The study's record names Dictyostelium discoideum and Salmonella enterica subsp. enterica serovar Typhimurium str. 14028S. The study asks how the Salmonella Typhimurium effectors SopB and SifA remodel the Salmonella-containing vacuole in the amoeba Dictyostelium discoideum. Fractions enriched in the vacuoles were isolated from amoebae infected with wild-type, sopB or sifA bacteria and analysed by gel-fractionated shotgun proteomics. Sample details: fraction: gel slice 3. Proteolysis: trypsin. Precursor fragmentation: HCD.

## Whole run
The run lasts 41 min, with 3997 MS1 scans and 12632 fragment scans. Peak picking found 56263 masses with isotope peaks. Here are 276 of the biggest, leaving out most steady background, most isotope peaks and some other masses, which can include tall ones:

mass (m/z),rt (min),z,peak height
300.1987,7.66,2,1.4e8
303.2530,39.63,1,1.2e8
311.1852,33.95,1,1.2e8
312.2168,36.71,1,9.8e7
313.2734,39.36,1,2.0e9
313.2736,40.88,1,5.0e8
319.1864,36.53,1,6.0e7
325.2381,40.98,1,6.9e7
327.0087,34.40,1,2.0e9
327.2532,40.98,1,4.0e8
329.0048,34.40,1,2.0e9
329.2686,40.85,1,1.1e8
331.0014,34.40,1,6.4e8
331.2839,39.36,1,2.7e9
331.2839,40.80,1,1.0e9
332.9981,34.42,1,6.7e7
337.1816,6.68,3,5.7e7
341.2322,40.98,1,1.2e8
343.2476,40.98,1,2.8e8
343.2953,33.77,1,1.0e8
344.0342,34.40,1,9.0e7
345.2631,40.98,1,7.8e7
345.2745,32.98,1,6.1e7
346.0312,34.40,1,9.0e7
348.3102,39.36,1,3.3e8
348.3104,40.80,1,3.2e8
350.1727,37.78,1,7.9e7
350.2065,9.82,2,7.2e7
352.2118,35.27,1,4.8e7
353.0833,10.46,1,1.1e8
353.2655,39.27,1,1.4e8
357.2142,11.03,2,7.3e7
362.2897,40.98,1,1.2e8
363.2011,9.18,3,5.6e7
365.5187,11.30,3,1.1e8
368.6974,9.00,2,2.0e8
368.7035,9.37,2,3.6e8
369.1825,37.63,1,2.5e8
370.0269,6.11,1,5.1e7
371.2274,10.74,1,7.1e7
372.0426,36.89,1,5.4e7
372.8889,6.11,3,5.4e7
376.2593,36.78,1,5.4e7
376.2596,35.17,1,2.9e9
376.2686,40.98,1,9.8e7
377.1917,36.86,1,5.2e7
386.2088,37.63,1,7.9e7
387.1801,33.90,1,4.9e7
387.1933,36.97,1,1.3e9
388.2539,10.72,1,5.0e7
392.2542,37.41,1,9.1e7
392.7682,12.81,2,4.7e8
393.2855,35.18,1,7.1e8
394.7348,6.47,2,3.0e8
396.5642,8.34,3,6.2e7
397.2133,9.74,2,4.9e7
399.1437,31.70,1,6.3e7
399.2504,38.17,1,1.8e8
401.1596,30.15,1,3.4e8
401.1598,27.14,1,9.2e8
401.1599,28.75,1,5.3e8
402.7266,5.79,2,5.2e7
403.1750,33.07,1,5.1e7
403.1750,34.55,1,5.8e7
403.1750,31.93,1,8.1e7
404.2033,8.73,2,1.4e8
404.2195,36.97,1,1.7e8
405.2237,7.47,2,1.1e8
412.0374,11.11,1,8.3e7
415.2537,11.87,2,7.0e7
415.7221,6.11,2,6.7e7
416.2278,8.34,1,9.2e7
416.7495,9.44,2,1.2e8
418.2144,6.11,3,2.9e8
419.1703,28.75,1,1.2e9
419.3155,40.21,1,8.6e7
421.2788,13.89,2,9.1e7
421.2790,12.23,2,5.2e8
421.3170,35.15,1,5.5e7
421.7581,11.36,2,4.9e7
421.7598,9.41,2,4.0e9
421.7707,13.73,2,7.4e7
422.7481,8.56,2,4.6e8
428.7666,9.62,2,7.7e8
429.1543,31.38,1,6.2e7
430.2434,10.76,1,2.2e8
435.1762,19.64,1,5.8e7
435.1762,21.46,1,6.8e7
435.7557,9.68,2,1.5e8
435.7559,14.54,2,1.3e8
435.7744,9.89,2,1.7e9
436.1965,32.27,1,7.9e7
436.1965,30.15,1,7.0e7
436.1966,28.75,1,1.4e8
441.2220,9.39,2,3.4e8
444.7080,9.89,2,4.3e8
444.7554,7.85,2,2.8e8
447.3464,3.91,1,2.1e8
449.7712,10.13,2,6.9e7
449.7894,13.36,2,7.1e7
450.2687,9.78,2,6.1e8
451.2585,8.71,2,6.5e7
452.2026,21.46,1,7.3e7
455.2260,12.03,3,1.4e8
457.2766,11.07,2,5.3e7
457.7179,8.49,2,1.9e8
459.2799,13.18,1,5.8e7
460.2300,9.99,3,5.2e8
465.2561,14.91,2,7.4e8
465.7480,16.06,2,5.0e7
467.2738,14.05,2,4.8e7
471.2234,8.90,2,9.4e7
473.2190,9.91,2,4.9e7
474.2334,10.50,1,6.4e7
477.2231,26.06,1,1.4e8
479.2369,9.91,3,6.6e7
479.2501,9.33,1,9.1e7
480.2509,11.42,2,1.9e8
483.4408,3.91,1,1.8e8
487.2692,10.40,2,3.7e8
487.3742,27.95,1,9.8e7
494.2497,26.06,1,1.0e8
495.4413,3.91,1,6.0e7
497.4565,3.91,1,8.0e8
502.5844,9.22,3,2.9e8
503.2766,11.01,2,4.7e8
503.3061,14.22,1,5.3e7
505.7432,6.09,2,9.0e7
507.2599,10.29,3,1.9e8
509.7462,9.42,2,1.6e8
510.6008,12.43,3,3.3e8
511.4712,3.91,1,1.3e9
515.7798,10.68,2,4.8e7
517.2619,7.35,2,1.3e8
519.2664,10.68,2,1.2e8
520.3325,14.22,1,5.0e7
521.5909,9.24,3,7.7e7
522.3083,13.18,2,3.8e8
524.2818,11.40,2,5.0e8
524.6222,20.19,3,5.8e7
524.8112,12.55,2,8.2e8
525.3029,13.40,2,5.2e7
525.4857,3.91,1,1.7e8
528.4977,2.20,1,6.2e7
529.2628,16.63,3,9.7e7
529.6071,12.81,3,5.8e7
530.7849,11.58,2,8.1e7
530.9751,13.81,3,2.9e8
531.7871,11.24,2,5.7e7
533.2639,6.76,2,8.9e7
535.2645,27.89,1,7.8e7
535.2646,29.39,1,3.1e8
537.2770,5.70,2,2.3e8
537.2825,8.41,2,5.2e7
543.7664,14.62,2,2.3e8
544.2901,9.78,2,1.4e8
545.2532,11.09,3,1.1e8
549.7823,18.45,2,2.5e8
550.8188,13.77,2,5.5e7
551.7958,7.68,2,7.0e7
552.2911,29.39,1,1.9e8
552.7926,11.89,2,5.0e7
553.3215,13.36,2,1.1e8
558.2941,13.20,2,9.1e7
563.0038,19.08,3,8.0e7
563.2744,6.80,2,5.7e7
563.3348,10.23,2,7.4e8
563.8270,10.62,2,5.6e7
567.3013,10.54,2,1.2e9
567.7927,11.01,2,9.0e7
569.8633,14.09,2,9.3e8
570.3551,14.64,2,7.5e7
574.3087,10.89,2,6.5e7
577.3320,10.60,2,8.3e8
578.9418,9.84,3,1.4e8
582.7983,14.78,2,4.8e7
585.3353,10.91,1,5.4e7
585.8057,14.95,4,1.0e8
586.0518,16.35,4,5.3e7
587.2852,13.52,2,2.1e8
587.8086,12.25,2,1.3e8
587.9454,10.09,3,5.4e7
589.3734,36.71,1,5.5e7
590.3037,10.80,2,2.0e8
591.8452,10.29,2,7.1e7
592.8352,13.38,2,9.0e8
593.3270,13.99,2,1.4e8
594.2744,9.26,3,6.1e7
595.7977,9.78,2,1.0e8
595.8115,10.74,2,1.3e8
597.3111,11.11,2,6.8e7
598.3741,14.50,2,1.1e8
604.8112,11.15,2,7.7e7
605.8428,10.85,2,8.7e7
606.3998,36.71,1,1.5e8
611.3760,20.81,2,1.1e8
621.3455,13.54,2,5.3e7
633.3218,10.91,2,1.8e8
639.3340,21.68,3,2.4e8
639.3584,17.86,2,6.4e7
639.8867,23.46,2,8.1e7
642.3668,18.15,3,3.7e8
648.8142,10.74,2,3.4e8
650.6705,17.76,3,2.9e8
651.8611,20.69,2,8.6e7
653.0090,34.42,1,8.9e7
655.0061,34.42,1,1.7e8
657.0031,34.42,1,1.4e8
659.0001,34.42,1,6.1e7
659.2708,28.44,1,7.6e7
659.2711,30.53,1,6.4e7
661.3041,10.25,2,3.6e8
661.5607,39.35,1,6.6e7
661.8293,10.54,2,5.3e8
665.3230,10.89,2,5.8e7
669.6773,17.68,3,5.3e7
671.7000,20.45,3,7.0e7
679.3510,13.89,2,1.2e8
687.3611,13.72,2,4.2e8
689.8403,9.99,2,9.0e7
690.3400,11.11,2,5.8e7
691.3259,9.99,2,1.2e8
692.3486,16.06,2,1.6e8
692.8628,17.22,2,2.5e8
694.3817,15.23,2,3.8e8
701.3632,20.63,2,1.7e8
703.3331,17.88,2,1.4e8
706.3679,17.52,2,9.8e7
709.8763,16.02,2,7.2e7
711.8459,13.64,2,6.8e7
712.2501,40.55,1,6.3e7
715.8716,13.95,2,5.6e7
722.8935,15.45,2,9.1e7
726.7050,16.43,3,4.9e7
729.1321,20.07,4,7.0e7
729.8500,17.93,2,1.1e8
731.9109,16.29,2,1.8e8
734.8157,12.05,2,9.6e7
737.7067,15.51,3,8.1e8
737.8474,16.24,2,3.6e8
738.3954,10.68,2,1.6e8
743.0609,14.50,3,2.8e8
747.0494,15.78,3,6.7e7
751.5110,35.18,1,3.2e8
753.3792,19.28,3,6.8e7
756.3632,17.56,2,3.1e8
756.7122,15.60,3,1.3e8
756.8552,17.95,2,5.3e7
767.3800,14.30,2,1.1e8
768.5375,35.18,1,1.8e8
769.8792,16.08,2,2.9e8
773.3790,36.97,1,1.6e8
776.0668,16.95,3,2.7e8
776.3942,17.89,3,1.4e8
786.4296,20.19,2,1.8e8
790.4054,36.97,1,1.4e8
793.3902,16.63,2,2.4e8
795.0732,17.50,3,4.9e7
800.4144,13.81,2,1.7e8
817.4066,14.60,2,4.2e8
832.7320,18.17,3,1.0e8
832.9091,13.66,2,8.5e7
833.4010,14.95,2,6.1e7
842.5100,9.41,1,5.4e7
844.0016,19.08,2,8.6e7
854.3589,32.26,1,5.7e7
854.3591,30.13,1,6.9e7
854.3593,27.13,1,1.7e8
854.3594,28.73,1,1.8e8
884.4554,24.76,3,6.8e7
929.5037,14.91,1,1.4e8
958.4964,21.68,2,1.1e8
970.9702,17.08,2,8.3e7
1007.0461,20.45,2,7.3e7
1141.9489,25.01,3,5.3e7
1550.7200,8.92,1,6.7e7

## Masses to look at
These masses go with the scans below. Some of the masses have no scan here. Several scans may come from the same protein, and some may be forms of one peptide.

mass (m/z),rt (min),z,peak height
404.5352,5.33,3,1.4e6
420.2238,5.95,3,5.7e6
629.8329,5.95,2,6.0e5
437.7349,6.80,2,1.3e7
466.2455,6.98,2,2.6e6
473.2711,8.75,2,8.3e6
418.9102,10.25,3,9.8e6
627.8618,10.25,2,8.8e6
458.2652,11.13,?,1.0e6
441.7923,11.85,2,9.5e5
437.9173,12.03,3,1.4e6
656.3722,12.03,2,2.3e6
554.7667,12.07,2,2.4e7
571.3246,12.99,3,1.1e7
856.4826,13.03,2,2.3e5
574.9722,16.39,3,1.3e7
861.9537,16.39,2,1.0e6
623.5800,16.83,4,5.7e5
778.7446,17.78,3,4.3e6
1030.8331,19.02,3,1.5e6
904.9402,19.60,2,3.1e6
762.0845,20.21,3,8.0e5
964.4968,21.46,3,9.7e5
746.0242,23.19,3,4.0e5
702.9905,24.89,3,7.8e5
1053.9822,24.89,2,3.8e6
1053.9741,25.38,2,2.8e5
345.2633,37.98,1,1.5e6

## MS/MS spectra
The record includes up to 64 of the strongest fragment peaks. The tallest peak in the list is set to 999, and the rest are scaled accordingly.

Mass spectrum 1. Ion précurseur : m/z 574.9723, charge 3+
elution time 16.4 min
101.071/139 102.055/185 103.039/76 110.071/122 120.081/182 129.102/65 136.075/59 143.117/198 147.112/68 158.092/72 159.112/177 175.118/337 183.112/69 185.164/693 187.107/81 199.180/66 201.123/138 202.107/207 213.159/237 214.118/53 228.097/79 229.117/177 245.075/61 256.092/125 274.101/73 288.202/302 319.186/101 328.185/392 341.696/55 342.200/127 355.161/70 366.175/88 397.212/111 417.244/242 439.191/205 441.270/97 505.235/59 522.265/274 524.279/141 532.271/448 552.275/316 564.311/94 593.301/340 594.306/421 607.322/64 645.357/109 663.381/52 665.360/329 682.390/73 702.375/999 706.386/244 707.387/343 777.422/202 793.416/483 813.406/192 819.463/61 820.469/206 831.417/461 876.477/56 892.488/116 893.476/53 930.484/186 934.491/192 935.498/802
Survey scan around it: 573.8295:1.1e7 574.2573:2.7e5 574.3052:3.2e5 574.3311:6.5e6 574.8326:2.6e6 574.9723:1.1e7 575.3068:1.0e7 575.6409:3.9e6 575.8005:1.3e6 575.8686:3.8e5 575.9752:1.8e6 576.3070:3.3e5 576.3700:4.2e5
Top candidate: SVDHILQVEGLDELR, 99%
Protein: Putative bifunctional amine oxidase DDB_G0291301 (DDB_G0291301, Q54EW2)
Fragment matches: 175.118 [y1], 288.202 [y2], 417.244 [y3], 532.271 [y4], 645.357 [y5], 702.375 [y6], 831.417 [y7], 930.484 [y8], 187.107 [b2], 439.191 [b4], 552.275 [b5], 665.360 [b6], 793.416 [b7], 397.212 [b7 2+], 892.488 [b8], 158.092 [y1-NH3], 813.406 [y7-H2O], 159.112 [a2], 524.279 [a5], 201.123 [internal-VE-CO], 229.117 [internal-VE], 245.075 [internal-DE], 366.175 [internal-DHI], 101.071 [Imm-Q], 102.055 [Imm-E], 110.071 [Imm-H]
Probable second peptide in the scan: VIDLLAPYSR (2+), giving 213.159 [b2], 328.185 [b3], 441.270 [b4], 522.265 [y4], 593.301 [y5], 706.386 [y6], 934.491 [y8]

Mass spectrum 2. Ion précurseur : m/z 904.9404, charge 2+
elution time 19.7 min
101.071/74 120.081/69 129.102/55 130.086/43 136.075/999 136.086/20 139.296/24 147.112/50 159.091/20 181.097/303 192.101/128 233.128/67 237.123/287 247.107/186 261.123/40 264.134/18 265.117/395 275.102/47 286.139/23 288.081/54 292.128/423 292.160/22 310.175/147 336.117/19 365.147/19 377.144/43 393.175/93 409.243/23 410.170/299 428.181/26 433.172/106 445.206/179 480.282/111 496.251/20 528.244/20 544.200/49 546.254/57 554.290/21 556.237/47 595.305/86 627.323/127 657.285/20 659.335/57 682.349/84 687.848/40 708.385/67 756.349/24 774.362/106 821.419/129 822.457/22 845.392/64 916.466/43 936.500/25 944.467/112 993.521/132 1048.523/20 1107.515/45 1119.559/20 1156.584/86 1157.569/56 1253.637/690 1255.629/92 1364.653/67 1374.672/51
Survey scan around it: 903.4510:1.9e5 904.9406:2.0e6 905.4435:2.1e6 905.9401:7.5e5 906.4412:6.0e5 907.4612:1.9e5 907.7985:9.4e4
Top candidate: YTYQPYGDLLDAVYK, 99%
Protein: Putative bifunctional amine oxidase DDB_G0291301 (DDB_G0291301, Q54EW2)
Fragment matches: 147.112 [y1], 310.175 [y2], 409.243 [y3], 480.282 [y4], 595.305 [y5], 708.385 [y6], 936.500 [y8], 993.521 [y9], 1156.584 [y10], 1253.637 [y11], 627.323 [y11 2+], 265.117 [b2], 428.181 [b3], 556.237 [b4], 129.102 [y1-H2O], 130.086 [y1-NH3], 682.349 [y12-H2O 2+], 247.107 [b2-H2O], 410.170 [b3-H2O], 237.123 [a2], 528.244 [a4], 233.128 [internal-PY-CO], 261.123 [internal-PY], 264.134 [internal-YQ-CO], 286.139 [internal-GDL], 292.128 [internal-YQ], 336.117 [internal-YGD], 393.175 [internal-TYQ], 433.172 [internal-PYGD], 546.254 [internal-PYGDL], 659.335 [internal-PYGDLL], 101.071 [Imm-Q], 136.075 [Imm-Y]

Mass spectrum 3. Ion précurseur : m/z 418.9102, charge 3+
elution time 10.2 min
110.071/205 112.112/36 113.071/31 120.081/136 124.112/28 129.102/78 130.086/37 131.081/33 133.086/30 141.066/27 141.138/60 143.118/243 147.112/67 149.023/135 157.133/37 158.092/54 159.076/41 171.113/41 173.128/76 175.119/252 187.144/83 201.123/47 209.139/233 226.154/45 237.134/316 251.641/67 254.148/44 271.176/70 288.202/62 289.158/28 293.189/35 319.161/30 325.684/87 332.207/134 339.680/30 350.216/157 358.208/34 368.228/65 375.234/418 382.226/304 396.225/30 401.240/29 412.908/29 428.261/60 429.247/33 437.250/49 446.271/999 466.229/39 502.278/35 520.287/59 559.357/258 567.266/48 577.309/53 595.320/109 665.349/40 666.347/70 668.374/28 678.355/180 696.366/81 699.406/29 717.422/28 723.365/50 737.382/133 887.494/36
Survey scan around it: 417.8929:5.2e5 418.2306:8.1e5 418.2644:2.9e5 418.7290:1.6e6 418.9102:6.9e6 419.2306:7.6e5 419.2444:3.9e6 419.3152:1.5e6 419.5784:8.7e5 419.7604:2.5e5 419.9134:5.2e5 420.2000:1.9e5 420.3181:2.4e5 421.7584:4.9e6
Top candidate: HVISTGTLASLR, 99%
Protein: Putative bifunctional amine oxidase DDB_G0291301 (DDB_G0291301, Q54EW2)
Fragment matches: 175.119 [y1], 288.202 [y2], 375.234 [y3], 446.271 [y4], 559.357 [y5], 717.422 [y7], 237.134 [b2], 350.216 [b3], 437.250 [b4], 595.320 [b6], 696.366 [b7], 158.092 [y1-NH3], 271.176 [y2-NH3], 358.208 [y3-NH3], 428.261 [y4-H2O], 429.247 [y4-NH3], 699.406 [y7-H2O], 887.494 [y9-H2O], 332.207 [b3-H2O], 520.287 [b5-H2O], 577.309 [b6-H2O], 289.158 [b6-H2O 2+], 678.355 [b7-H2O], 339.680 [b7-H2O 2+], 396.225 [b8-H2O 2+], 209.139 [a2], 668.374 [a7], 412.908 [precursor-H2O 3+], 131.081 [internal-TG-CO], 141.066 [internal-TG-H2O], 159.076 [internal-TG], 173.128 [internal-IS-CO], 201.123 [internal-IS], 401.240 [internal-VIST], 110.071 [Imm-H]

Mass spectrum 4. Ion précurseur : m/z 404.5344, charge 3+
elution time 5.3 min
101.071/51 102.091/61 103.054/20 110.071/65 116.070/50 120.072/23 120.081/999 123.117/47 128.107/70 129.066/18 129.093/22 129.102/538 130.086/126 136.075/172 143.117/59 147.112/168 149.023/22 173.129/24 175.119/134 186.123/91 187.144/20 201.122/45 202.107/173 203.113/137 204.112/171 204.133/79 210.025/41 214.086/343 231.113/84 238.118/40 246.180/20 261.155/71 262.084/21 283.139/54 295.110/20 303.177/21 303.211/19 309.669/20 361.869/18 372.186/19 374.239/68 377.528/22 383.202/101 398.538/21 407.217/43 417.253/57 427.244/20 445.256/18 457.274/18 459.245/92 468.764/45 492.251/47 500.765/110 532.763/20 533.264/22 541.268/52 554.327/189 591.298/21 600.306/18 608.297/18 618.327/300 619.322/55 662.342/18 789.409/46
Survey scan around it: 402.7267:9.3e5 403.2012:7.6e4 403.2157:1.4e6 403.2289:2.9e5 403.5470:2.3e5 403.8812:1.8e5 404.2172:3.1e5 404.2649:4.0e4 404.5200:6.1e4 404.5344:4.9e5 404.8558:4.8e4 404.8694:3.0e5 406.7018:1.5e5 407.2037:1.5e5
Top candidate: FM(+15.99)NGKPM(+15.99)LGGK, 99%
Protein: Putative bifunctional amine oxidase DDB_G0291301 (DDB_G0291301, Q54EW2)
Fragment matches: 147.112 [y1], 204.133 [y2], 261.155 [y3], 374.239 [y4], 618.327 [y6], 309.669 [y6 2+], 459.245 [y9 2+], 532.763 [y10 2+], 295.110 [b2], 129.102 [y1-H2O], 130.086 [y1-NH3], 186.123 [y2-H2O], 457.274 [y5-CH4SO], 554.327 [y6-CH4SO], 427.244 [y9-CH4SO 2+], 500.765 [y10-CH4SO 2+], 231.113 [b2-CH4SO], 383.202 [precursor-CH4SO 3+], 120.081 [Imm-F], 533.264 [y10 2+ iso1]

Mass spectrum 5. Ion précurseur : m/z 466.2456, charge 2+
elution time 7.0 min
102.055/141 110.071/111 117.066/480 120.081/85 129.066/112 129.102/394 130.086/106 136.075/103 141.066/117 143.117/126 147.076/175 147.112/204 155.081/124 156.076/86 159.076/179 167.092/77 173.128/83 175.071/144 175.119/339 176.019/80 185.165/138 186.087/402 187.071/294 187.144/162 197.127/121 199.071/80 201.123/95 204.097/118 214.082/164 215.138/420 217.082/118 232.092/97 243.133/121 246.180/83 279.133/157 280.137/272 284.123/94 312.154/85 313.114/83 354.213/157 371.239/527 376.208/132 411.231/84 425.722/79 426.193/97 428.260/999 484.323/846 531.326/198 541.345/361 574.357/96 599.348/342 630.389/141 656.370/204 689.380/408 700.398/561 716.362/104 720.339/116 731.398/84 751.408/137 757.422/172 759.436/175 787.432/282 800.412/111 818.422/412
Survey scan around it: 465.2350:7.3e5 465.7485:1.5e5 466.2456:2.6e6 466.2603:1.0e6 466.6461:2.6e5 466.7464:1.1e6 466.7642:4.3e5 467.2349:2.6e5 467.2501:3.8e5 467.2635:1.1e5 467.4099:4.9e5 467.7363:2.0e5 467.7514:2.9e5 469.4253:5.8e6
Top candidate: (+57.02)-SSTDLPVR, 75% or anything else, 25%
Protein: Putative bifunctional amine oxidase DDB_G0291301 (DDB_G0291301, Q54EW2), if the peptide is right
Fragment matches: 175.119 [y1], 371.239 [y3], 484.323 [y4], 599.348 [y5], 700.398 [y6], 787.432 [y7], 232.092 [b2], 354.213 [y3-NH3], 214.082 [b2-H2O], 117.066 [a1], 204.097 [a2]

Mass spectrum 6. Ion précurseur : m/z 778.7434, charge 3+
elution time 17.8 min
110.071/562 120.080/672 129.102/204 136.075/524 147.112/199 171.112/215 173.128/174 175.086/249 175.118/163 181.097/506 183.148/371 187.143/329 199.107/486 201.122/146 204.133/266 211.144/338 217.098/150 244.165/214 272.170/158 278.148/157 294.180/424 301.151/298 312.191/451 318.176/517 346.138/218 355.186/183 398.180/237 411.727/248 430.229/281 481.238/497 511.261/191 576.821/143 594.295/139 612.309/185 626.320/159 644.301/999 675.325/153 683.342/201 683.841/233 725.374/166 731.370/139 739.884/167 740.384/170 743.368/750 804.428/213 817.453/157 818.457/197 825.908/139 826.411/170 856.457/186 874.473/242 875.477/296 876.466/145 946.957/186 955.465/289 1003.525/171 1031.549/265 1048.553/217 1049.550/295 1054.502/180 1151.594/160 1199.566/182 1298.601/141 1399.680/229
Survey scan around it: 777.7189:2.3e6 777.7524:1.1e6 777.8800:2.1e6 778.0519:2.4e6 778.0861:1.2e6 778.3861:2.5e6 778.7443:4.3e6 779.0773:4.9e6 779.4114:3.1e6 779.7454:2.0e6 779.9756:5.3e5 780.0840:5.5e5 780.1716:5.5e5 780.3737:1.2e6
Top candidate: IPTIPYHLTVDNNLVYYNGK, 99%
Protein: Putative bifunctional amine oxidase DDB_G0291301 (DDB_G0291301, Q54EW2)
Fragment matches: 147.112 [y1], 204.133 [y2], 318.176 [y3], 481.238 [y4], 644.301 [y5], 743.368 [y6], 856.457 [y7], 1199.566 [y10], 1399.680 [y12], 955.465 [y16 2+], 211.144 [b2], 312.191 [b3], 411.727 [b7 2+], 739.884 [b13 2+], 129.102 [y1-H2O], 301.151 [y3-NH3], 946.957 [y16-NH3 2+], 294.180 [b3-H2O], 731.370 [b13-NH3 2+], 183.148 [a2], 171.112 [internal-PT-CO], 173.128 [internal-TV-CO], 181.097 [internal-PT-H2O], 199.107 [internal-PT], 201.122 [internal-TV], 398.180 [internal-PYH], 511.261 [internal-IPYH], 612.309 [internal-PYHLT], 110.071 [Imm-H], 136.075 [Imm-Y], 740.384 [b13 2+ iso1]

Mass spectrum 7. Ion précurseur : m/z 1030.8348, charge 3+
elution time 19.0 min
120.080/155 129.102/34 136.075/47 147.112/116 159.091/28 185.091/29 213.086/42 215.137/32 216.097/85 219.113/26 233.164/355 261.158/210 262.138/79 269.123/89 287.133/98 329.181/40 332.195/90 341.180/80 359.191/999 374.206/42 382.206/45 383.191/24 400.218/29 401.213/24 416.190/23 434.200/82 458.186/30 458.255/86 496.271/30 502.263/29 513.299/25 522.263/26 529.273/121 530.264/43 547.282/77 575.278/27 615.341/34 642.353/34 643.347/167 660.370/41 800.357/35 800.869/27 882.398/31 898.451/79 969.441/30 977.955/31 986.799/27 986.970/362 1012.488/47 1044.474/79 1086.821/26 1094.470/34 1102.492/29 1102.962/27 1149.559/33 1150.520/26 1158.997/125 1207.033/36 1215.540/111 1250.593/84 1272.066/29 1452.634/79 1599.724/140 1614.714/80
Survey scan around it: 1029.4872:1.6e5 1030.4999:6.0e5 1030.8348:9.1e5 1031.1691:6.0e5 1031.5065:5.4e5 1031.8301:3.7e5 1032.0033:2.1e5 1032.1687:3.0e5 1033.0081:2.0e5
Top candidate: IFANTLLNDDPLYFSDTHNGGPGTAVPDK picked at isotope +1, 99%
Protein: Putative bifunctional amine oxidase DDB_G0291301 (DDB_G0291301, Q54EW2)
Fragment matches: 147.112 [y1], 262.138 [y2], 359.191 [y3], 458.255 [y4], 898.451 [y10], 1012.488 [y11], 1149.559 [y12], 575.278 [y12 2+], 1250.593 [y13], 1452.634 [y15], 1599.724 [y16], 800.357 [y16 2+], 986.970 [y19 2+], 1044.474 [y20 2+], 1158.997 [y22 2+], 1215.540 [y23 2+], 261.158 [b2], 332.195 [b3], 547.282 [b5], 660.370 [b6], 129.102 [y1-H2O], 341.180 [y3-H2O], 977.955 [y19-H2O 2+], 1150.520 [y22-NH3 2+], 1207.033 [y23-NH3 2+], 529.273 [b5-H2O], 530.264 [b5-NH3], 642.353 [b6-H2O], 643.347 [b6-NH3], 1272.066 [b24-H2O 2+], 233.164 [a2], 185.091 [internal-DP-CO], 213.086 [internal-DP], 215.137 [internal-TL], 216.097 [internal-NT], 219.113 [internal-FA], 269.123 [internal-GGPG], 287.133 [internal-ANT], 329.181 [internal-NTL], 374.206 [internal-PLY], 383.191 [internal-AVPD], 400.218 [internal-ANTL], 434.200 [internal-FANT], 458.186 [internal-LNDD], 120.080 [Imm-F], 136.075 [Imm-Y]

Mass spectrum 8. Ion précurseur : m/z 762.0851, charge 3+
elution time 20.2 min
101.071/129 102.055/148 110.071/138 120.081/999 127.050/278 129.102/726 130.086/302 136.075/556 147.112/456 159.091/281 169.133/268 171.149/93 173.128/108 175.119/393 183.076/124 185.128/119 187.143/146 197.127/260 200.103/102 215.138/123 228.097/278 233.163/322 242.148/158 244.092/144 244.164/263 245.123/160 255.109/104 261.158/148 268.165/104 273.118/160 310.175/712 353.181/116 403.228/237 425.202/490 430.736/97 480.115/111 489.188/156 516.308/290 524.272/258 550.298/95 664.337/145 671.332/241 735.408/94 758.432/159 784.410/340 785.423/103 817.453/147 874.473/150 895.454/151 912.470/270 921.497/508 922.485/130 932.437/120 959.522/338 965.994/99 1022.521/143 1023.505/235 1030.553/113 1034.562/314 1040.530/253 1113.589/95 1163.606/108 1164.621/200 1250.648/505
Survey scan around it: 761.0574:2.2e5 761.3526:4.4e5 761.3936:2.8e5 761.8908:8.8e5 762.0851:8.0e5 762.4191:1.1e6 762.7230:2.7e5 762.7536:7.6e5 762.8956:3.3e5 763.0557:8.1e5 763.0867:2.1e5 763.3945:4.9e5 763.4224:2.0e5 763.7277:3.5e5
Top candidate: LAEVHNVPVATLQQLFVDYK, 99%
Protein: Putative bifunctional amine oxidase DDB_G0291301 (DDB_G0291301, Q54EW2)
Fragment matches: 147.112 [y1], 310.175 [y2], 425.202 [y3], 524.272 [y4], 671.332 [y5], 784.410 [y6], 912.470 [y7], 1040.530 [y8], 185.128 [b2], 550.298 [b5], 664.337 [b6], 430.736 [b8 2+], 959.522 [b9], 1030.553 [b10], 129.102 [y1-H2O], 130.086 [y1-NH3], 895.454 [y7-NH3], 1022.521 [y8-H2O], 1023.505 [y8-NH3], 1113.589 [b11-H2O], 921.497 [b17-H2O 2+], 169.133 [internal-VP-CO], 187.143 [internal-TL-CO], 197.127 [internal-VP], 215.138 [internal-TL], 233.163 [internal-LF-CO], 242.148 [internal-LQ], 261.158 [internal-LF], 268.165 [internal-PVA], 101.071 [Imm-Q], 102.055 [Imm-E], 110.071 [Imm-H], 120.081 [Imm-F], 136.075 [Imm-Y]

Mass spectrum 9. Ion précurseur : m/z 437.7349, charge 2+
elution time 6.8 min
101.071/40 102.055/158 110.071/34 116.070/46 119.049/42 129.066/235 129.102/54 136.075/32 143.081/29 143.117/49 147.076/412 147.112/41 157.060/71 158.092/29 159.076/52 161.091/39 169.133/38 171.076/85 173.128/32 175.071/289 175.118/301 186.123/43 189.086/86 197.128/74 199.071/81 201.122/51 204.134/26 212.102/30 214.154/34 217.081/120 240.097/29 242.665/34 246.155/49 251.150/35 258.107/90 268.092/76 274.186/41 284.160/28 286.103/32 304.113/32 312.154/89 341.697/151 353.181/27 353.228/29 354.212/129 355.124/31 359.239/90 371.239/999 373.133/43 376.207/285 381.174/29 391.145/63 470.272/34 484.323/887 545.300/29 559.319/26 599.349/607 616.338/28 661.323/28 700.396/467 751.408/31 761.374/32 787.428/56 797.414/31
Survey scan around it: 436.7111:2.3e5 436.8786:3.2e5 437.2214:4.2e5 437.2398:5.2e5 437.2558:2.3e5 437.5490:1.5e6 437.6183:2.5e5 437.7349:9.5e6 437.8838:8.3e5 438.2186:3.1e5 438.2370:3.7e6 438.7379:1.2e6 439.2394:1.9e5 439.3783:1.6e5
Top candidate: SSTDLPVR, 99%
Protein: Putative bifunctional amine oxidase DDB_G0291301 (DDB_G0291301, Q54EW2)
Fragment matches: 175.118 [y1], 274.186 [y2], 371.239 [y3], 484.323 [y4], 242.665 [y4 2+], 599.349 [y5], 700.396 [y6], 787.428 [y7], 175.071 [b2], 391.145 [b4], 158.092 [y1-NH3], 353.228 [y3-H2O], 354.212 [y3-NH3], 341.697 [y6-H2O 2+], 157.060 [b2-H2O], 258.107 [b3-H2O], 373.133 [b4-H2O], 147.076 [a2], 161.091 [internal-ST-CO], 169.133 [internal-PV-CO], 171.076 [internal-ST-H2O], 189.086 [internal-ST], 197.128 [internal-PV], 199.071 [internal-TD-H2O], 217.081 [internal-TD], 286.103 [internal-STD-H2O], 304.113 [internal-STD]

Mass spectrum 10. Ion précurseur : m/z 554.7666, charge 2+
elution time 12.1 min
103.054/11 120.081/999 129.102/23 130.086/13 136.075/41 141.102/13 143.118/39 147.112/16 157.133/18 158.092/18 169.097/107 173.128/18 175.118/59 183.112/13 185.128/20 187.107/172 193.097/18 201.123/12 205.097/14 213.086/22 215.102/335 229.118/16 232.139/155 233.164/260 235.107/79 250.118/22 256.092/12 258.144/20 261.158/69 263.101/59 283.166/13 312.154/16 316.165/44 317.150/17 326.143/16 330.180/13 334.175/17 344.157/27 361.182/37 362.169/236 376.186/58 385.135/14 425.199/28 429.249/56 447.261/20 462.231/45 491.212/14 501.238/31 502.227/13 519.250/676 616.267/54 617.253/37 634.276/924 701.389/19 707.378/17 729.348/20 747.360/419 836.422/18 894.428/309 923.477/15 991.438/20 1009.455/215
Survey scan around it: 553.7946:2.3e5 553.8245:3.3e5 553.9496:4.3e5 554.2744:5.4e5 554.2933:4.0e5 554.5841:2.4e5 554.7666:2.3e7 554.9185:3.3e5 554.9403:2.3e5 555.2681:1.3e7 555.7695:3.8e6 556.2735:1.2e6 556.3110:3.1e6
Top candidate: VDFLDGTEGR, 99%
Protein: Putative bifunctional amine oxidase DDB_G0291301 (DDB_G0291301, Q54EW2)
Fragment matches: 175.118 [y1], 232.139 [y2], 361.182 [y3], 462.231 [y4], 519.250 [y5], 634.276 [y6], 747.360 [y7], 894.428 [y8], 1009.455 [y9], 215.102 [b2], 362.169 [b3], 158.092 [y1-NH3], 501.238 [y5-H2O], 502.227 [y5-NH3], 616.267 [y6-H2O], 617.253 [y6-NH3], 729.348 [y7-H2O], 991.438 [y9-H2O], 344.157 [b3-H2O], 187.107 [a2], 334.175 [a3], 201.123 [internal-LD-CO], 229.118 [internal-LD], 233.164 [internal-FL-CO], 235.107 [internal-DF-CO], 261.158 [internal-FL], 263.101 [internal-DF], 376.186 [internal-DFL], 491.212 [internal-DFLD], 120.081 [Imm-F]

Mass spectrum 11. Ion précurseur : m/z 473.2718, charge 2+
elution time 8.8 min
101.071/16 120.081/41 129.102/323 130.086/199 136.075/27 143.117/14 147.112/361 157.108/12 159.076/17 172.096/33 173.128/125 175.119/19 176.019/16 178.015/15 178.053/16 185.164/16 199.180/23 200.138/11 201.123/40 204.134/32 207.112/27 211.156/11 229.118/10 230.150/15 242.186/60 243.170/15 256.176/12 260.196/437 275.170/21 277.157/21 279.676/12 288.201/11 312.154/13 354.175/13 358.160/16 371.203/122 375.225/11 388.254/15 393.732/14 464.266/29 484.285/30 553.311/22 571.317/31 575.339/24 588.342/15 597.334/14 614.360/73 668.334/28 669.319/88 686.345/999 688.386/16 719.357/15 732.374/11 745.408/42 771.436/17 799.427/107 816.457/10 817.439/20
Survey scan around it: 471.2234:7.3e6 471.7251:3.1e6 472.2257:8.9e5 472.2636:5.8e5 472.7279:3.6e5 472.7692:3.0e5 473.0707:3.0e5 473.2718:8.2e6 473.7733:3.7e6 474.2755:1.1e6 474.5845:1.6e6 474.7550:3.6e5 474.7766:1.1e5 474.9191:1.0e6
Top candidate: RVDLSDLK, 99%
Protein: Putative bifunctional amine oxidase DDB_G0291301 (DDB_G0291301, Q54EW2)
Fragment matches: 147.112 [y1], 260.196 [y2], 375.225 [y3], 575.339 [y5], 256.176 [b2], 371.203 [b3], 484.285 [b4], 571.317 [b5], 686.345 [b6], 799.427 [b7], 129.102 [y1-H2O], 130.086 [y1-NH3], 242.186 [y2-H2O], 243.170 [y2-NH3], 354.175 [b3-NH3], 553.311 [b5-H2O], 277.157 [b5-H2O 2+], 668.334 [b6-H2O], 669.319 [b6-NH3], 771.436 [a7], 464.266 [precursor-H2O 2+], 173.128 [internal-LS-CO], 201.123 [internal-LS], 229.118 [internal-DL]

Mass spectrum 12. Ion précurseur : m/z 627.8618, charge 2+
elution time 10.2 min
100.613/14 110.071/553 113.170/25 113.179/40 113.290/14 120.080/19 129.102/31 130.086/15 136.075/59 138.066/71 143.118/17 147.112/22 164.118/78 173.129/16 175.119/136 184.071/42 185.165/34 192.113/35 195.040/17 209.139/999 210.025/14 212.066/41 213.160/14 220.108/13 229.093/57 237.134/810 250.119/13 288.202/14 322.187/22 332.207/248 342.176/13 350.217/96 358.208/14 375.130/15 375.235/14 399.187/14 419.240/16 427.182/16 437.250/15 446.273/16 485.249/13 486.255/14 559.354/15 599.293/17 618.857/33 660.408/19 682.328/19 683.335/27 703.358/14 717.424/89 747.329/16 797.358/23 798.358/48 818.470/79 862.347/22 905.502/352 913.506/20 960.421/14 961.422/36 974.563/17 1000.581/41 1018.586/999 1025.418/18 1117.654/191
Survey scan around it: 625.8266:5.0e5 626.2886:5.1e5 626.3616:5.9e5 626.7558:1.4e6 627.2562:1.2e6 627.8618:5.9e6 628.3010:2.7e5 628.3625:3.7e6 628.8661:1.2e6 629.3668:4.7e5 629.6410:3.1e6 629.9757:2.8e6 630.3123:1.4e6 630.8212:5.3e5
Same neutral mass as scan 3, in a different charge state and at about the same time. Recurring here: that scan's b3, b4, y1, y2, y3, y4, y5 and y7.
Top candidate: HVISTGTLASLR, 99%
Protein: Putative bifunctional amine oxidase DDB_G0291301 (DDB_G0291301, Q54EW2)
Fragment matches: 175.119 [y1], 288.202 [y2], 375.235 [y3], 446.273 [y4], 559.354 [y5], 660.408 [y6], 717.424 [y7], 818.470 [y8], 905.502 [y9], 1018.586 [y10], 1117.654 [y11], 237.134 [b2], 350.217 [b3], 437.250 [b4], 358.208 [y3-NH3], 1000.581 [y10-H2O], 332.207 [b3-H2O], 419.240 [b4-H2O], 209.139 [a2], 618.857 [precursor-H2O 2+], 185.165 [internal-VI-CO], 213.160 [internal-VI], 110.071 [Imm-H]

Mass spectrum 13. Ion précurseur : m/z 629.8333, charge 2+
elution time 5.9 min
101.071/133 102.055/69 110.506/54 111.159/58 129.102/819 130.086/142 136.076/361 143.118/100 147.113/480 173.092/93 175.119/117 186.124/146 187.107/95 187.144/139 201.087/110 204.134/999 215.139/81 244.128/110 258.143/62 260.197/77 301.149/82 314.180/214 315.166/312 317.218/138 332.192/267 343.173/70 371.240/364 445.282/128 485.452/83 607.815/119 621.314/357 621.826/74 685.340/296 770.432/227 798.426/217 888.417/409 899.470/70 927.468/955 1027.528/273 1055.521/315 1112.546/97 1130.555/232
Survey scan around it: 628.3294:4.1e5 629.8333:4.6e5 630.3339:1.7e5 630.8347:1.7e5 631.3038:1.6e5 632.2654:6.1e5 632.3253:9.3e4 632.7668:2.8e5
Top candidate: TLRPGC(+57.02)IEQGK, 99%
Protein: Putative bifunctional amine oxidase DDB_G0291301 (DDB_G0291301, Q54EW2)
Fragment matches: 147.113 [y1], 204.134 [y2], 332.192 [y3], 888.417 [y8], 215.139 [b2], 371.240 [b3], 685.340 [b6], 343.173 [b6 2+], 798.426 [b7], 927.468 [b8], 1055.521 [b9], 1112.546 [b10], 129.102 [y1-H2O], 130.086 [y1-NH3], 186.124 [y2-H2O], 187.107 [y2-NH3], 314.180 [y3-H2O], 315.166 [y3-NH3], 187.144 [a2], 770.432 [a7], 899.470 [a8], 1027.528 [a9], 621.314 [precursor-NH3 2+], 101.071 [Imm-Q], 102.055 [Imm-E]

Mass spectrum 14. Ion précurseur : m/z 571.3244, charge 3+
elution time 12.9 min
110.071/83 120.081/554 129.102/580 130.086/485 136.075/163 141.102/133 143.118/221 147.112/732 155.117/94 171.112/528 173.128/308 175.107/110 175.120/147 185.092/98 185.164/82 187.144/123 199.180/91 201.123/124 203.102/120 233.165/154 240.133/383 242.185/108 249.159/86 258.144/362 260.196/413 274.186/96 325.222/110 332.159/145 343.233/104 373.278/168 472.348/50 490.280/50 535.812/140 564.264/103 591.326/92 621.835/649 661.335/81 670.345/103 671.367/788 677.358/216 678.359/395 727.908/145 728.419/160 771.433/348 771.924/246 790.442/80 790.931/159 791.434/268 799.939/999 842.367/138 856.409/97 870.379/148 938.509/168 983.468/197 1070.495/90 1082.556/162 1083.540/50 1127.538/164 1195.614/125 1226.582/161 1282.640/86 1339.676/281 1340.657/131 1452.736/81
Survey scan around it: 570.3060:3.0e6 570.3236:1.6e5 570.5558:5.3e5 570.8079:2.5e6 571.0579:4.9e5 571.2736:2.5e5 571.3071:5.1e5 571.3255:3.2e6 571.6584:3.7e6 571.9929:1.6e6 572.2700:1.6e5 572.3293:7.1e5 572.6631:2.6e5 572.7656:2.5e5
Top candidate: IGSLVGDRPSEEVLIK, 99%
Protein: Putative bifunctional amine oxidase DDB_G0291301 (DDB_G0291301, Q54EW2)
Fragment matches: 147.112 [y1], 260.196 [y2], 373.278 [y3], 187.144 [y3 2+], 472.348 [y4], 535.812 [y9 2+], 621.835 [y11 2+], 671.367 [y12 2+], 727.908 [y13 2+], 771.433 [y14 2+], 799.939 [y15 2+], 171.112 [b2], 258.144 [b3], 1339.676 [b13], 670.345 [b13 2+], 129.102 [y1-H2O], 130.086 [y1-NH3], 242.185 [y2-H2O], 790.931 [y15-H2O 2+], 240.133 [b3-H2O], 661.335 [b13-H2O 2+], 143.118 [a2], 173.128 [internal-SL-CO], 185.092 [internal-PS], 201.123 [internal-SL], 791.434 [y15-H2O 2+ iso1]

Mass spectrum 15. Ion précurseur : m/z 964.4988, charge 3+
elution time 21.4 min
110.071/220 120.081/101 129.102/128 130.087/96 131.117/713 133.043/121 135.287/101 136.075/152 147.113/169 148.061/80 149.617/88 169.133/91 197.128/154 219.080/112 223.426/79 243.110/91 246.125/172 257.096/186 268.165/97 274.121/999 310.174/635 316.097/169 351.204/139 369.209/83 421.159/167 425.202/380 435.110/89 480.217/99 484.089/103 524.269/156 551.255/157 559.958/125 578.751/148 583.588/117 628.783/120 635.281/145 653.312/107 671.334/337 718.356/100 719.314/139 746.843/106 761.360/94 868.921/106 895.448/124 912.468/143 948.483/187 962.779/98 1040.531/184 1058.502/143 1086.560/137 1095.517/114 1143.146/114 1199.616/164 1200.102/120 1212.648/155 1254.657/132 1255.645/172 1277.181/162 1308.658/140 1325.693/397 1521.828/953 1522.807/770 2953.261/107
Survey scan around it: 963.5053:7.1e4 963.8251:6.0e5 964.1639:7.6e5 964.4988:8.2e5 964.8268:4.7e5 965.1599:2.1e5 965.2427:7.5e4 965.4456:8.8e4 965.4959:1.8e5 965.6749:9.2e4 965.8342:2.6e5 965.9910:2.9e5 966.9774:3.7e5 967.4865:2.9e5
Top candidate: LC(+57.02)M(+15.99)ANLAEVHNVPVATLQQLFVDYK picked at isotope +2, 99%
Protein: Putative bifunctional amine oxidase DDB_G0291301 (DDB_G0291301, Q54EW2)
Fragment matches: 147.113 [y1], 310.174 [y2], 425.202 [y3], 524.269 [y4], 671.334 [y5], 912.468 [y7], 1040.531 [y8], 1254.657 [y10], 1325.693 [y11], 1521.828 [y13], 1199.616 [y21 2+], 1308.658 [y23 2+], 274.121 [b2], 421.159 [b3], 719.314 [b6], 635.281 [b11 2+], 868.921 [b16 2+], 129.102 [y1-H2O], 130.087 [y1-NH3], 653.312 [y5-H2O], 895.448 [y7-NH3], 246.125 [a2], 169.133 [internal-VP-CO], 197.128 [internal-VP], 219.080 [internal-M(+15.99)A], 268.165 [internal-PVA], 369.209 [internal-PVAT], 480.217 [internal-EVHN], 110.071 [Imm-H], 120.081 [Imm-F], 133.043 [Imm-C(cam)], 136.075 [Imm-Y]

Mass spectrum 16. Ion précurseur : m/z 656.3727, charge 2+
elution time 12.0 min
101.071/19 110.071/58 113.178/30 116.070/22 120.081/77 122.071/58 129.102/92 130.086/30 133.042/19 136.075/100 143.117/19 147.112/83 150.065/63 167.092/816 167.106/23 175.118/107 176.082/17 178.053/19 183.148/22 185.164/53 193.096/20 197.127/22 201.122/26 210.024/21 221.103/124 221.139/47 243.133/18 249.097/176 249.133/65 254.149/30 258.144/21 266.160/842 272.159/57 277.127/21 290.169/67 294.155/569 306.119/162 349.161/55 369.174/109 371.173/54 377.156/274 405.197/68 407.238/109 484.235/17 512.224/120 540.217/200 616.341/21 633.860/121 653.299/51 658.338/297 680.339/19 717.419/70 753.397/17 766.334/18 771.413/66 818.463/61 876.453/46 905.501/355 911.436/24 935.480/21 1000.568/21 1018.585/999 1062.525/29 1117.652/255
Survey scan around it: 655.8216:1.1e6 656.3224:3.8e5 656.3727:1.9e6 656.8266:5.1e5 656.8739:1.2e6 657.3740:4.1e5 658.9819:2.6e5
Relative to scan 12, the neutral mass is about 57.02 Da heavier. Recurring here: that scan's y1, y7, y8, y9, y10 and y11. Shifted by that mass: scan 12's b2 to 294.155, b3 to 407.238.
Top candidate: H(+57.02)VISTGTLASLR, 65% or (+57.02)-HVISTGTLASLR, 25%
The fragments leave the site open.
Protein: Putative bifunctional amine oxidase DDB_G0291301 (DDB_G0291301, Q54EW2)
Fragment matches for the first candidate: 175.118 [y1], 717.419 [y7], 818.463 [y8], 905.501 [y9], 1018.585 [y10], 1117.652 [y11], 294.155 [b2], 407.238 [b3], 1000.568 [y10-H2O], 167.092 [a1], 266.160 [a2], 201.122 [internal-IS], 254.149 [internal-GTL-H2O], 272.159 [internal-GTL], 110.071 [Imm-H]

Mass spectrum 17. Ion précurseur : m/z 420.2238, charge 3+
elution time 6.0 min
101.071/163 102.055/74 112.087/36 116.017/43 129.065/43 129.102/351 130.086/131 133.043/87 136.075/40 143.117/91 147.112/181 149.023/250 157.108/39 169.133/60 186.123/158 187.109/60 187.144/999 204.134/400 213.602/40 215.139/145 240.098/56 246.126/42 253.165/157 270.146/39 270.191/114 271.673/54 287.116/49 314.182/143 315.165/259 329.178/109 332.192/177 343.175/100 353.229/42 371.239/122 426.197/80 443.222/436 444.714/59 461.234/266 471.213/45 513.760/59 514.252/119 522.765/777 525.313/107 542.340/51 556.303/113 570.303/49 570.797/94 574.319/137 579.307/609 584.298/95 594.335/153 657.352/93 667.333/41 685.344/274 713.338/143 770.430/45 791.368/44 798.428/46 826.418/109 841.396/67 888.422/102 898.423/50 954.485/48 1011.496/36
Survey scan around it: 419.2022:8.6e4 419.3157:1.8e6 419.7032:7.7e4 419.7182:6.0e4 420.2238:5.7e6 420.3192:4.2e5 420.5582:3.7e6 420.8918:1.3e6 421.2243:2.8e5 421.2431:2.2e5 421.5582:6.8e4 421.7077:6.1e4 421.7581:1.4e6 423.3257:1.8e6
Same neutral mass as scan 13, in a different charge state and at about the same time. Shared peaks include scan 13's b3, b6, b6 2+, b7, y1, y2, y3 and y8.
Top candidate: TLRPGC(+57.02)IEQGK, 99%
Protein: Putative bifunctional amine oxidase DDB_G0291301 (DDB_G0291301, Q54EW2)
Fragment matches: 147.112 [y1], 204.134 [y2], 332.192 [y3], 461.234 [y4], 574.319 [y5], 791.368 [y7], 888.422 [y8], 444.714 [y8 2+], 522.765 [y9 2+], 579.307 [y10 2+], 215.139 [b2], 371.239 [b3], 186.123 [b3 2+], 525.313 [b5], 685.344 [b6], 343.175 [b6 2+], 798.428 [b7], 129.102 [y1-H2O], 130.086 [y1-NH3], 187.109 [y2-NH3], 314.182 [y3-H2O], 315.165 [y3-NH3], 443.222 [y4-H2O], 556.303 [y5-H2O], 513.760 [y9-H2O 2+], 514.252 [y9-NH3 2+], 570.303 [y10-H2O 2+], 570.797 [y10-NH3 2+], 353.229 [b3-H2O], 667.333 [b6-H2O], 187.144 [a2], 657.352 [a6], 770.430 [a7], 270.191 [internal-LR], 471.213 [internal-RPGC(+57.02)], 101.071 [Imm-Q], 102.055 [Imm-E], 112.087 [Imm-R-NH3], 133.043 [Imm-C(cam)]

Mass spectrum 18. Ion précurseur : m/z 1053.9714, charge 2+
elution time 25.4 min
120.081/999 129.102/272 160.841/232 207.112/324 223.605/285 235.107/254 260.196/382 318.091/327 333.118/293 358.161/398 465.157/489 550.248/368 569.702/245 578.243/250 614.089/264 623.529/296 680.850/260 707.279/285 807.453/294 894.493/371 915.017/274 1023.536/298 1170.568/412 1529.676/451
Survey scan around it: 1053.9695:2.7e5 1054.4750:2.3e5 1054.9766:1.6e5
Top candidate: FSDDLEN(+0.98)DFESGFETLLK, 90%
Protein: Putative bifunctional amine oxidase DDB_G0291301 (DDB_G0291301, Q54EW2)
Fragment matches: 260.196 [y2], 807.453 [y7], 894.493 [y8], 1023.536 [y9], 1529.676 [y13], 235.107 [b2], 465.157 [b4], 578.243 [b5], 707.279 [b6], 129.102 [y1-H2O], 207.112 [a2], 550.248 [a5], 318.091 [internal-SDD], 358.161 [internal-DLE], 120.081 [Imm-F]

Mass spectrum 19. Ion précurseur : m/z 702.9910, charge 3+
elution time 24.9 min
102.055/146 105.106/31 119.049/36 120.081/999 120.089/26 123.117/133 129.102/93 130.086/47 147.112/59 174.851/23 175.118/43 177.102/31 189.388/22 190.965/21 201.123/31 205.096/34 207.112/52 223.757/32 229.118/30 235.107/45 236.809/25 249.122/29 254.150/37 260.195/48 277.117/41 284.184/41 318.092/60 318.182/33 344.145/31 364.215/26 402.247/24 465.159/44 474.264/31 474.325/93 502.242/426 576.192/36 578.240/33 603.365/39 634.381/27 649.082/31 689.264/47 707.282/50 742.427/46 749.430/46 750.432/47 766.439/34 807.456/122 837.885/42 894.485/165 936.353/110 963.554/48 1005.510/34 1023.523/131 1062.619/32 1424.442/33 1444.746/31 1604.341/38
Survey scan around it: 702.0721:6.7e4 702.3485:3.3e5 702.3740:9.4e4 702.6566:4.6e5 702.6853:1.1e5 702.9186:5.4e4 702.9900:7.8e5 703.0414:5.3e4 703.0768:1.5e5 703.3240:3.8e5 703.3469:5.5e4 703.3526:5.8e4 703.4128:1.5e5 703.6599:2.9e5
Top candidate: FSDDLENDFESGFETLLK picked at isotope +1, 99%
Protein: Putative bifunctional amine oxidase DDB_G0291301 (DDB_G0291301, Q54EW2)
Fragment matches: 147.112 [y1], 260.195 [y2], 474.325 [y4], 603.365 [y5], 750.432 [y6], 807.456 [y7], 894.485 [y8], 1023.523 [y9], 235.107 [b2], 465.159 [b4], 578.240 [b5], 707.282 [b6], 936.353 [b8], 129.102 [y1-H2O], 130.086 [y1-NH3], 1005.510 [y9-H2O], 689.264 [b6-H2O], 207.112 [a2], 177.102 [internal-GF-CO], 201.123 [internal-DL-CO], 205.096 [internal-GF], 229.118 [internal-DL], 249.122 [internal-FE-CO], 277.117 [internal-FE], 318.092 [internal-SDD], 344.145 [internal-DDL], 102.055 [Imm-E], 120.081 [Imm-F]

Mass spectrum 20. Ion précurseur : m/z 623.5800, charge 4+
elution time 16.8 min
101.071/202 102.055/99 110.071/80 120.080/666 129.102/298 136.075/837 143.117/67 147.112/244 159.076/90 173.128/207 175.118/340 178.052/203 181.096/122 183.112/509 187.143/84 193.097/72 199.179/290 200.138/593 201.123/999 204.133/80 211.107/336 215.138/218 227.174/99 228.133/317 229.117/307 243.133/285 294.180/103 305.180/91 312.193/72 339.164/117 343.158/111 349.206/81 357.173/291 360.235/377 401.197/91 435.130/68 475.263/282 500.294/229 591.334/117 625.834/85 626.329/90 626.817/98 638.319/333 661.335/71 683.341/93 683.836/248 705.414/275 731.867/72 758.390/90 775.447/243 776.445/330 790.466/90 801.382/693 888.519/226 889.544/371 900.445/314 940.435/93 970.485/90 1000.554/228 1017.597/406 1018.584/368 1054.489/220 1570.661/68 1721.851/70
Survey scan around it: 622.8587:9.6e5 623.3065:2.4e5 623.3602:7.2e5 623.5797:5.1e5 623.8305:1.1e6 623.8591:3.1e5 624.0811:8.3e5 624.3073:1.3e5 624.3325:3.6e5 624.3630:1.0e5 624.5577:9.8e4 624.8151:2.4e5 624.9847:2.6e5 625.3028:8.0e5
Relative to scan 6, this peptide measures about 157.08 Da heavier. Recurring here: that scan's b3. Shifted by that mass: that scan's y3 to 475.263 (y4 here), y4 to 638.319 (y5 here), y5 to 801.382 (y6 here), y6 to 900.445 (y7 here).
Top candidate: IPTIPYHLTVDNNLVYYN(+0.98)GKR, 90%
Protein: Putative bifunctional amine oxidase DDB_G0291301 (DDB_G0291301, Q54EW2)
Fragment matches: 175.118 [y1], 360.235 [y3], 475.263 [y4], 638.319 [y5], 801.382 [y6], 401.197 [y6 2+], 900.445 [y7], 312.193 [b3], 625.834 [b11 2+], 294.180 [b3-H2O], 1018.584 [b9-H2O], 110.071 [Imm-H], 136.075 [Imm-Y], 626.329 [b11 2+ iso1]

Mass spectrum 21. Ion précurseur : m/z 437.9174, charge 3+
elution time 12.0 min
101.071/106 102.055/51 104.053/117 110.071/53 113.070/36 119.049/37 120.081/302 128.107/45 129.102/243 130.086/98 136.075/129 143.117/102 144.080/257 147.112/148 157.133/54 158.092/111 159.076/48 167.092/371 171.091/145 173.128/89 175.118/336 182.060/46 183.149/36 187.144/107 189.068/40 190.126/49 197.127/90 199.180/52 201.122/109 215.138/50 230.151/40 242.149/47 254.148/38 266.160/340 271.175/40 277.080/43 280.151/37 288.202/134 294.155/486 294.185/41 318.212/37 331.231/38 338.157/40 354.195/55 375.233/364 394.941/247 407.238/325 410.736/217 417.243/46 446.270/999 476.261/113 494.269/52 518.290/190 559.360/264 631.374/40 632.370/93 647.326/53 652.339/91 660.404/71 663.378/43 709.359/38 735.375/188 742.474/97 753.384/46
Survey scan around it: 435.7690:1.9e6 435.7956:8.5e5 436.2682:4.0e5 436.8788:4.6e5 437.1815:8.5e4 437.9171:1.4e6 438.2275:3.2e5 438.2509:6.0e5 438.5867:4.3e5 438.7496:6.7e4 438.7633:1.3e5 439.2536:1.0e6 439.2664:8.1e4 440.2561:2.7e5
Top candidate: H(+57.02)VISTGTLASLR, 40% or (+57.02)-HVISTGTLASLR, 35% or anything else, 25%
The fragments leave the site open.
Protein: Putative bifunctional amine oxidase DDB_G0291301 (DDB_G0291301, Q54EW2), if the peptide is right
Fragment matches for the first candidate: 175.118 [y1], 288.202 [y2], 375.233 [y3], 446.270 [y4], 660.404 [y6], 294.155 [b2], 407.238 [b3], 494.269 [b4], 652.339 [b6], 753.384 [b7], 158.092 [y1-NH3], 271.175 [y2-NH3], 476.261 [b4-H2O], 735.375 [b7-H2O], 167.092 [a1], 266.160 [a2], 159.076 [internal-TG], 173.128 [internal-IS-CO], 187.144 [internal-TL-CO], 197.127 [internal-TL-H2O], 201.122 [internal-IS], 215.138 [internal-TL], 110.071 [Imm-H]

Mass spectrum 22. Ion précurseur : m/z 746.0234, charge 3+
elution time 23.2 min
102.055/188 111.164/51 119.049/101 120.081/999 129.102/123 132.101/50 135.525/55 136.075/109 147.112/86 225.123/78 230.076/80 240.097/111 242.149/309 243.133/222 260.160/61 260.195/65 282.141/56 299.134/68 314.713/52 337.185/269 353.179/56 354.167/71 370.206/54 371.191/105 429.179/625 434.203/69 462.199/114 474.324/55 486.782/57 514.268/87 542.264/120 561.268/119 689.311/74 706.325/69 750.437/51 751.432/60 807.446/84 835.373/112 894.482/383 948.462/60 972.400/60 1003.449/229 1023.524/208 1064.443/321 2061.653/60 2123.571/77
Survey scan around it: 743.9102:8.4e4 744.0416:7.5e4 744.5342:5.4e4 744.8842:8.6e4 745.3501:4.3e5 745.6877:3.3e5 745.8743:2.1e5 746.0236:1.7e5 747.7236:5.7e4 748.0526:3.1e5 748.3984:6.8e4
Top candidate: KFSDDLENDFESGFETLLK picked at isotope +2, 99%
Protein: Putative bifunctional amine oxidase DDB_G0291301 (DDB_G0291301, Q54EW2)
Fragment matches: 147.112 [y1], 260.195 [y2], 474.324 [y4], 750.437 [y6], 807.446 [y7], 894.482 [y8], 1023.524 [y9], 706.325 [b6], 835.373 [b7], 1064.443 [b9], 129.102 [y1-H2O], 689.311 [b6-NH3], 102.055 [Imm-E], 120.081 [Imm-F]

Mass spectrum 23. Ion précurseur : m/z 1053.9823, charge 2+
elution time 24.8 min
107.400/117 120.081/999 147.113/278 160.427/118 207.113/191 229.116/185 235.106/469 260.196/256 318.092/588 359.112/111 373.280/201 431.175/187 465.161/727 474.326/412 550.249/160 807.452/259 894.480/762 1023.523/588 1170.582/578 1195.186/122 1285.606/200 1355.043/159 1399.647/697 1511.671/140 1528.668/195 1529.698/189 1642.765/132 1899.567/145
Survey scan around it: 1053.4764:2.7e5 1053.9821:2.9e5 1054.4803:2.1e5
Top candidate: FSDDLENDFESGFETLLK picked at isotope +1, 98%
Protein: Putative bifunctional amine oxidase DDB_G0291301 (DDB_G0291301, Q54EW2)
Fragment matches: 147.113 [y1], 260.196 [y2], 373.280 [y3], 474.326 [y4], 807.452 [y7], 894.480 [y8], 1023.523 [y9], 1170.582 [y10], 1285.606 [y11], 1399.647 [y12], 235.106 [b2], 465.161 [b4], 1511.671 [y13-NH3], 207.113 [a2], 229.116 [internal-DL], 318.092 [internal-SDD], 431.175 [internal-SDDL], 120.081 [Imm-F]

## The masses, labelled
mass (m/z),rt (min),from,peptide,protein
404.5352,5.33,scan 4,FM(+15.99)NGKPM(+15.99)LGGK,DDB_G0291301
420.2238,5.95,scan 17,TLRPGC(+57.02)IEQGK,DDB_G0291301
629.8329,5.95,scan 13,TLRPGC(+57.02)IEQGK,DDB_G0291301
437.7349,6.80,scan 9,SSTDLPVR,DDB_G0291301
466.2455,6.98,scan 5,(+57.02)-SSTDLPVR (uncertain),"DDB_G0291301, if the peptide is right"
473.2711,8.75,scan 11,RVDLSDLK,DDB_G0291301
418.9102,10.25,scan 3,HVISTGTLASLR,DDB_G0291301
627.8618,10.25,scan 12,HVISTGTLASLR,DDB_G0291301
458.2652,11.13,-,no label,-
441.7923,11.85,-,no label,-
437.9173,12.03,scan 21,H(+57.02)VISTGTLASLR (only a guess),"DDB_G0291301, if the peptide is right"
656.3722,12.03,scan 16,H(+57.02)VISTGTLASLR (site uncertain),DDB_G0291301
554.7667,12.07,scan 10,VDFLDGTEGR,DDB_G0291301
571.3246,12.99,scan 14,IGSLVGDRPSEEVLIK,DDB_G0291301
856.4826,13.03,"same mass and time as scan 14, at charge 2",IGSLVGDRPSEEVLIK,DDB_G0291301
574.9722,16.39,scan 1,SVDHILQVEGLDELR,DDB_G0291301
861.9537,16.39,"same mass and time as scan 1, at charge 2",SVDHILQVEGLDELR,DDB_G0291301
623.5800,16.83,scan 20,IPTIPYHLTVDNNLVYYN(+0.98)GKR,DDB_G0291301
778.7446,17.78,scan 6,IPTIPYHLTVDNNLVYYNGK,DDB_G0291301
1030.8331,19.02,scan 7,IFANTLLNDDPLYFSDTHNGGPGTAVPDK picked at isotope +1,DDB_G0291301
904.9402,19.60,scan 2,YTYQPYGDLLDAVYK,DDB_G0291301
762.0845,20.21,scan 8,LAEVHNVPVATLQQLFVDYK,DDB_G0291301
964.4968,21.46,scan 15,LC(+57.02)M(+15.99)ANLAEVHNVPVATLQQLFVDYK picked at isotope +2,DDB_G0291301
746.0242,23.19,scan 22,KFSDDLENDFESGFETLLK picked at isotope +2,DDB_G0291301
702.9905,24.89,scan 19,FSDDLENDFESGFETLLK picked at isotope +1,DDB_G0291301
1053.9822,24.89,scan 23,FSDDLENDFESGFETLLK picked at isotope +1,DDB_G0291301
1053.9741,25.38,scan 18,FSDDLEN(+0.98)DFESGFETLLK,DDB_G0291301
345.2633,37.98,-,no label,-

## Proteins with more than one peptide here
- Scans 1, 2, 3, 4, 6, 7, 8, 9, 10, 11, 12, 13, 14, 15, 16, 17, 18, 19, 20, 22 and 23: 16 peptides of Putative bifunctional amine oxidase DDB_G0291301 (DDB_G0291301, Q54EW2). These scans cover residues 596-679, 750-760, 780-789, 793-812, 846-864, 895-935 and 997-1011 of its 1080 residues. Scans 5 and 21 may belong here too.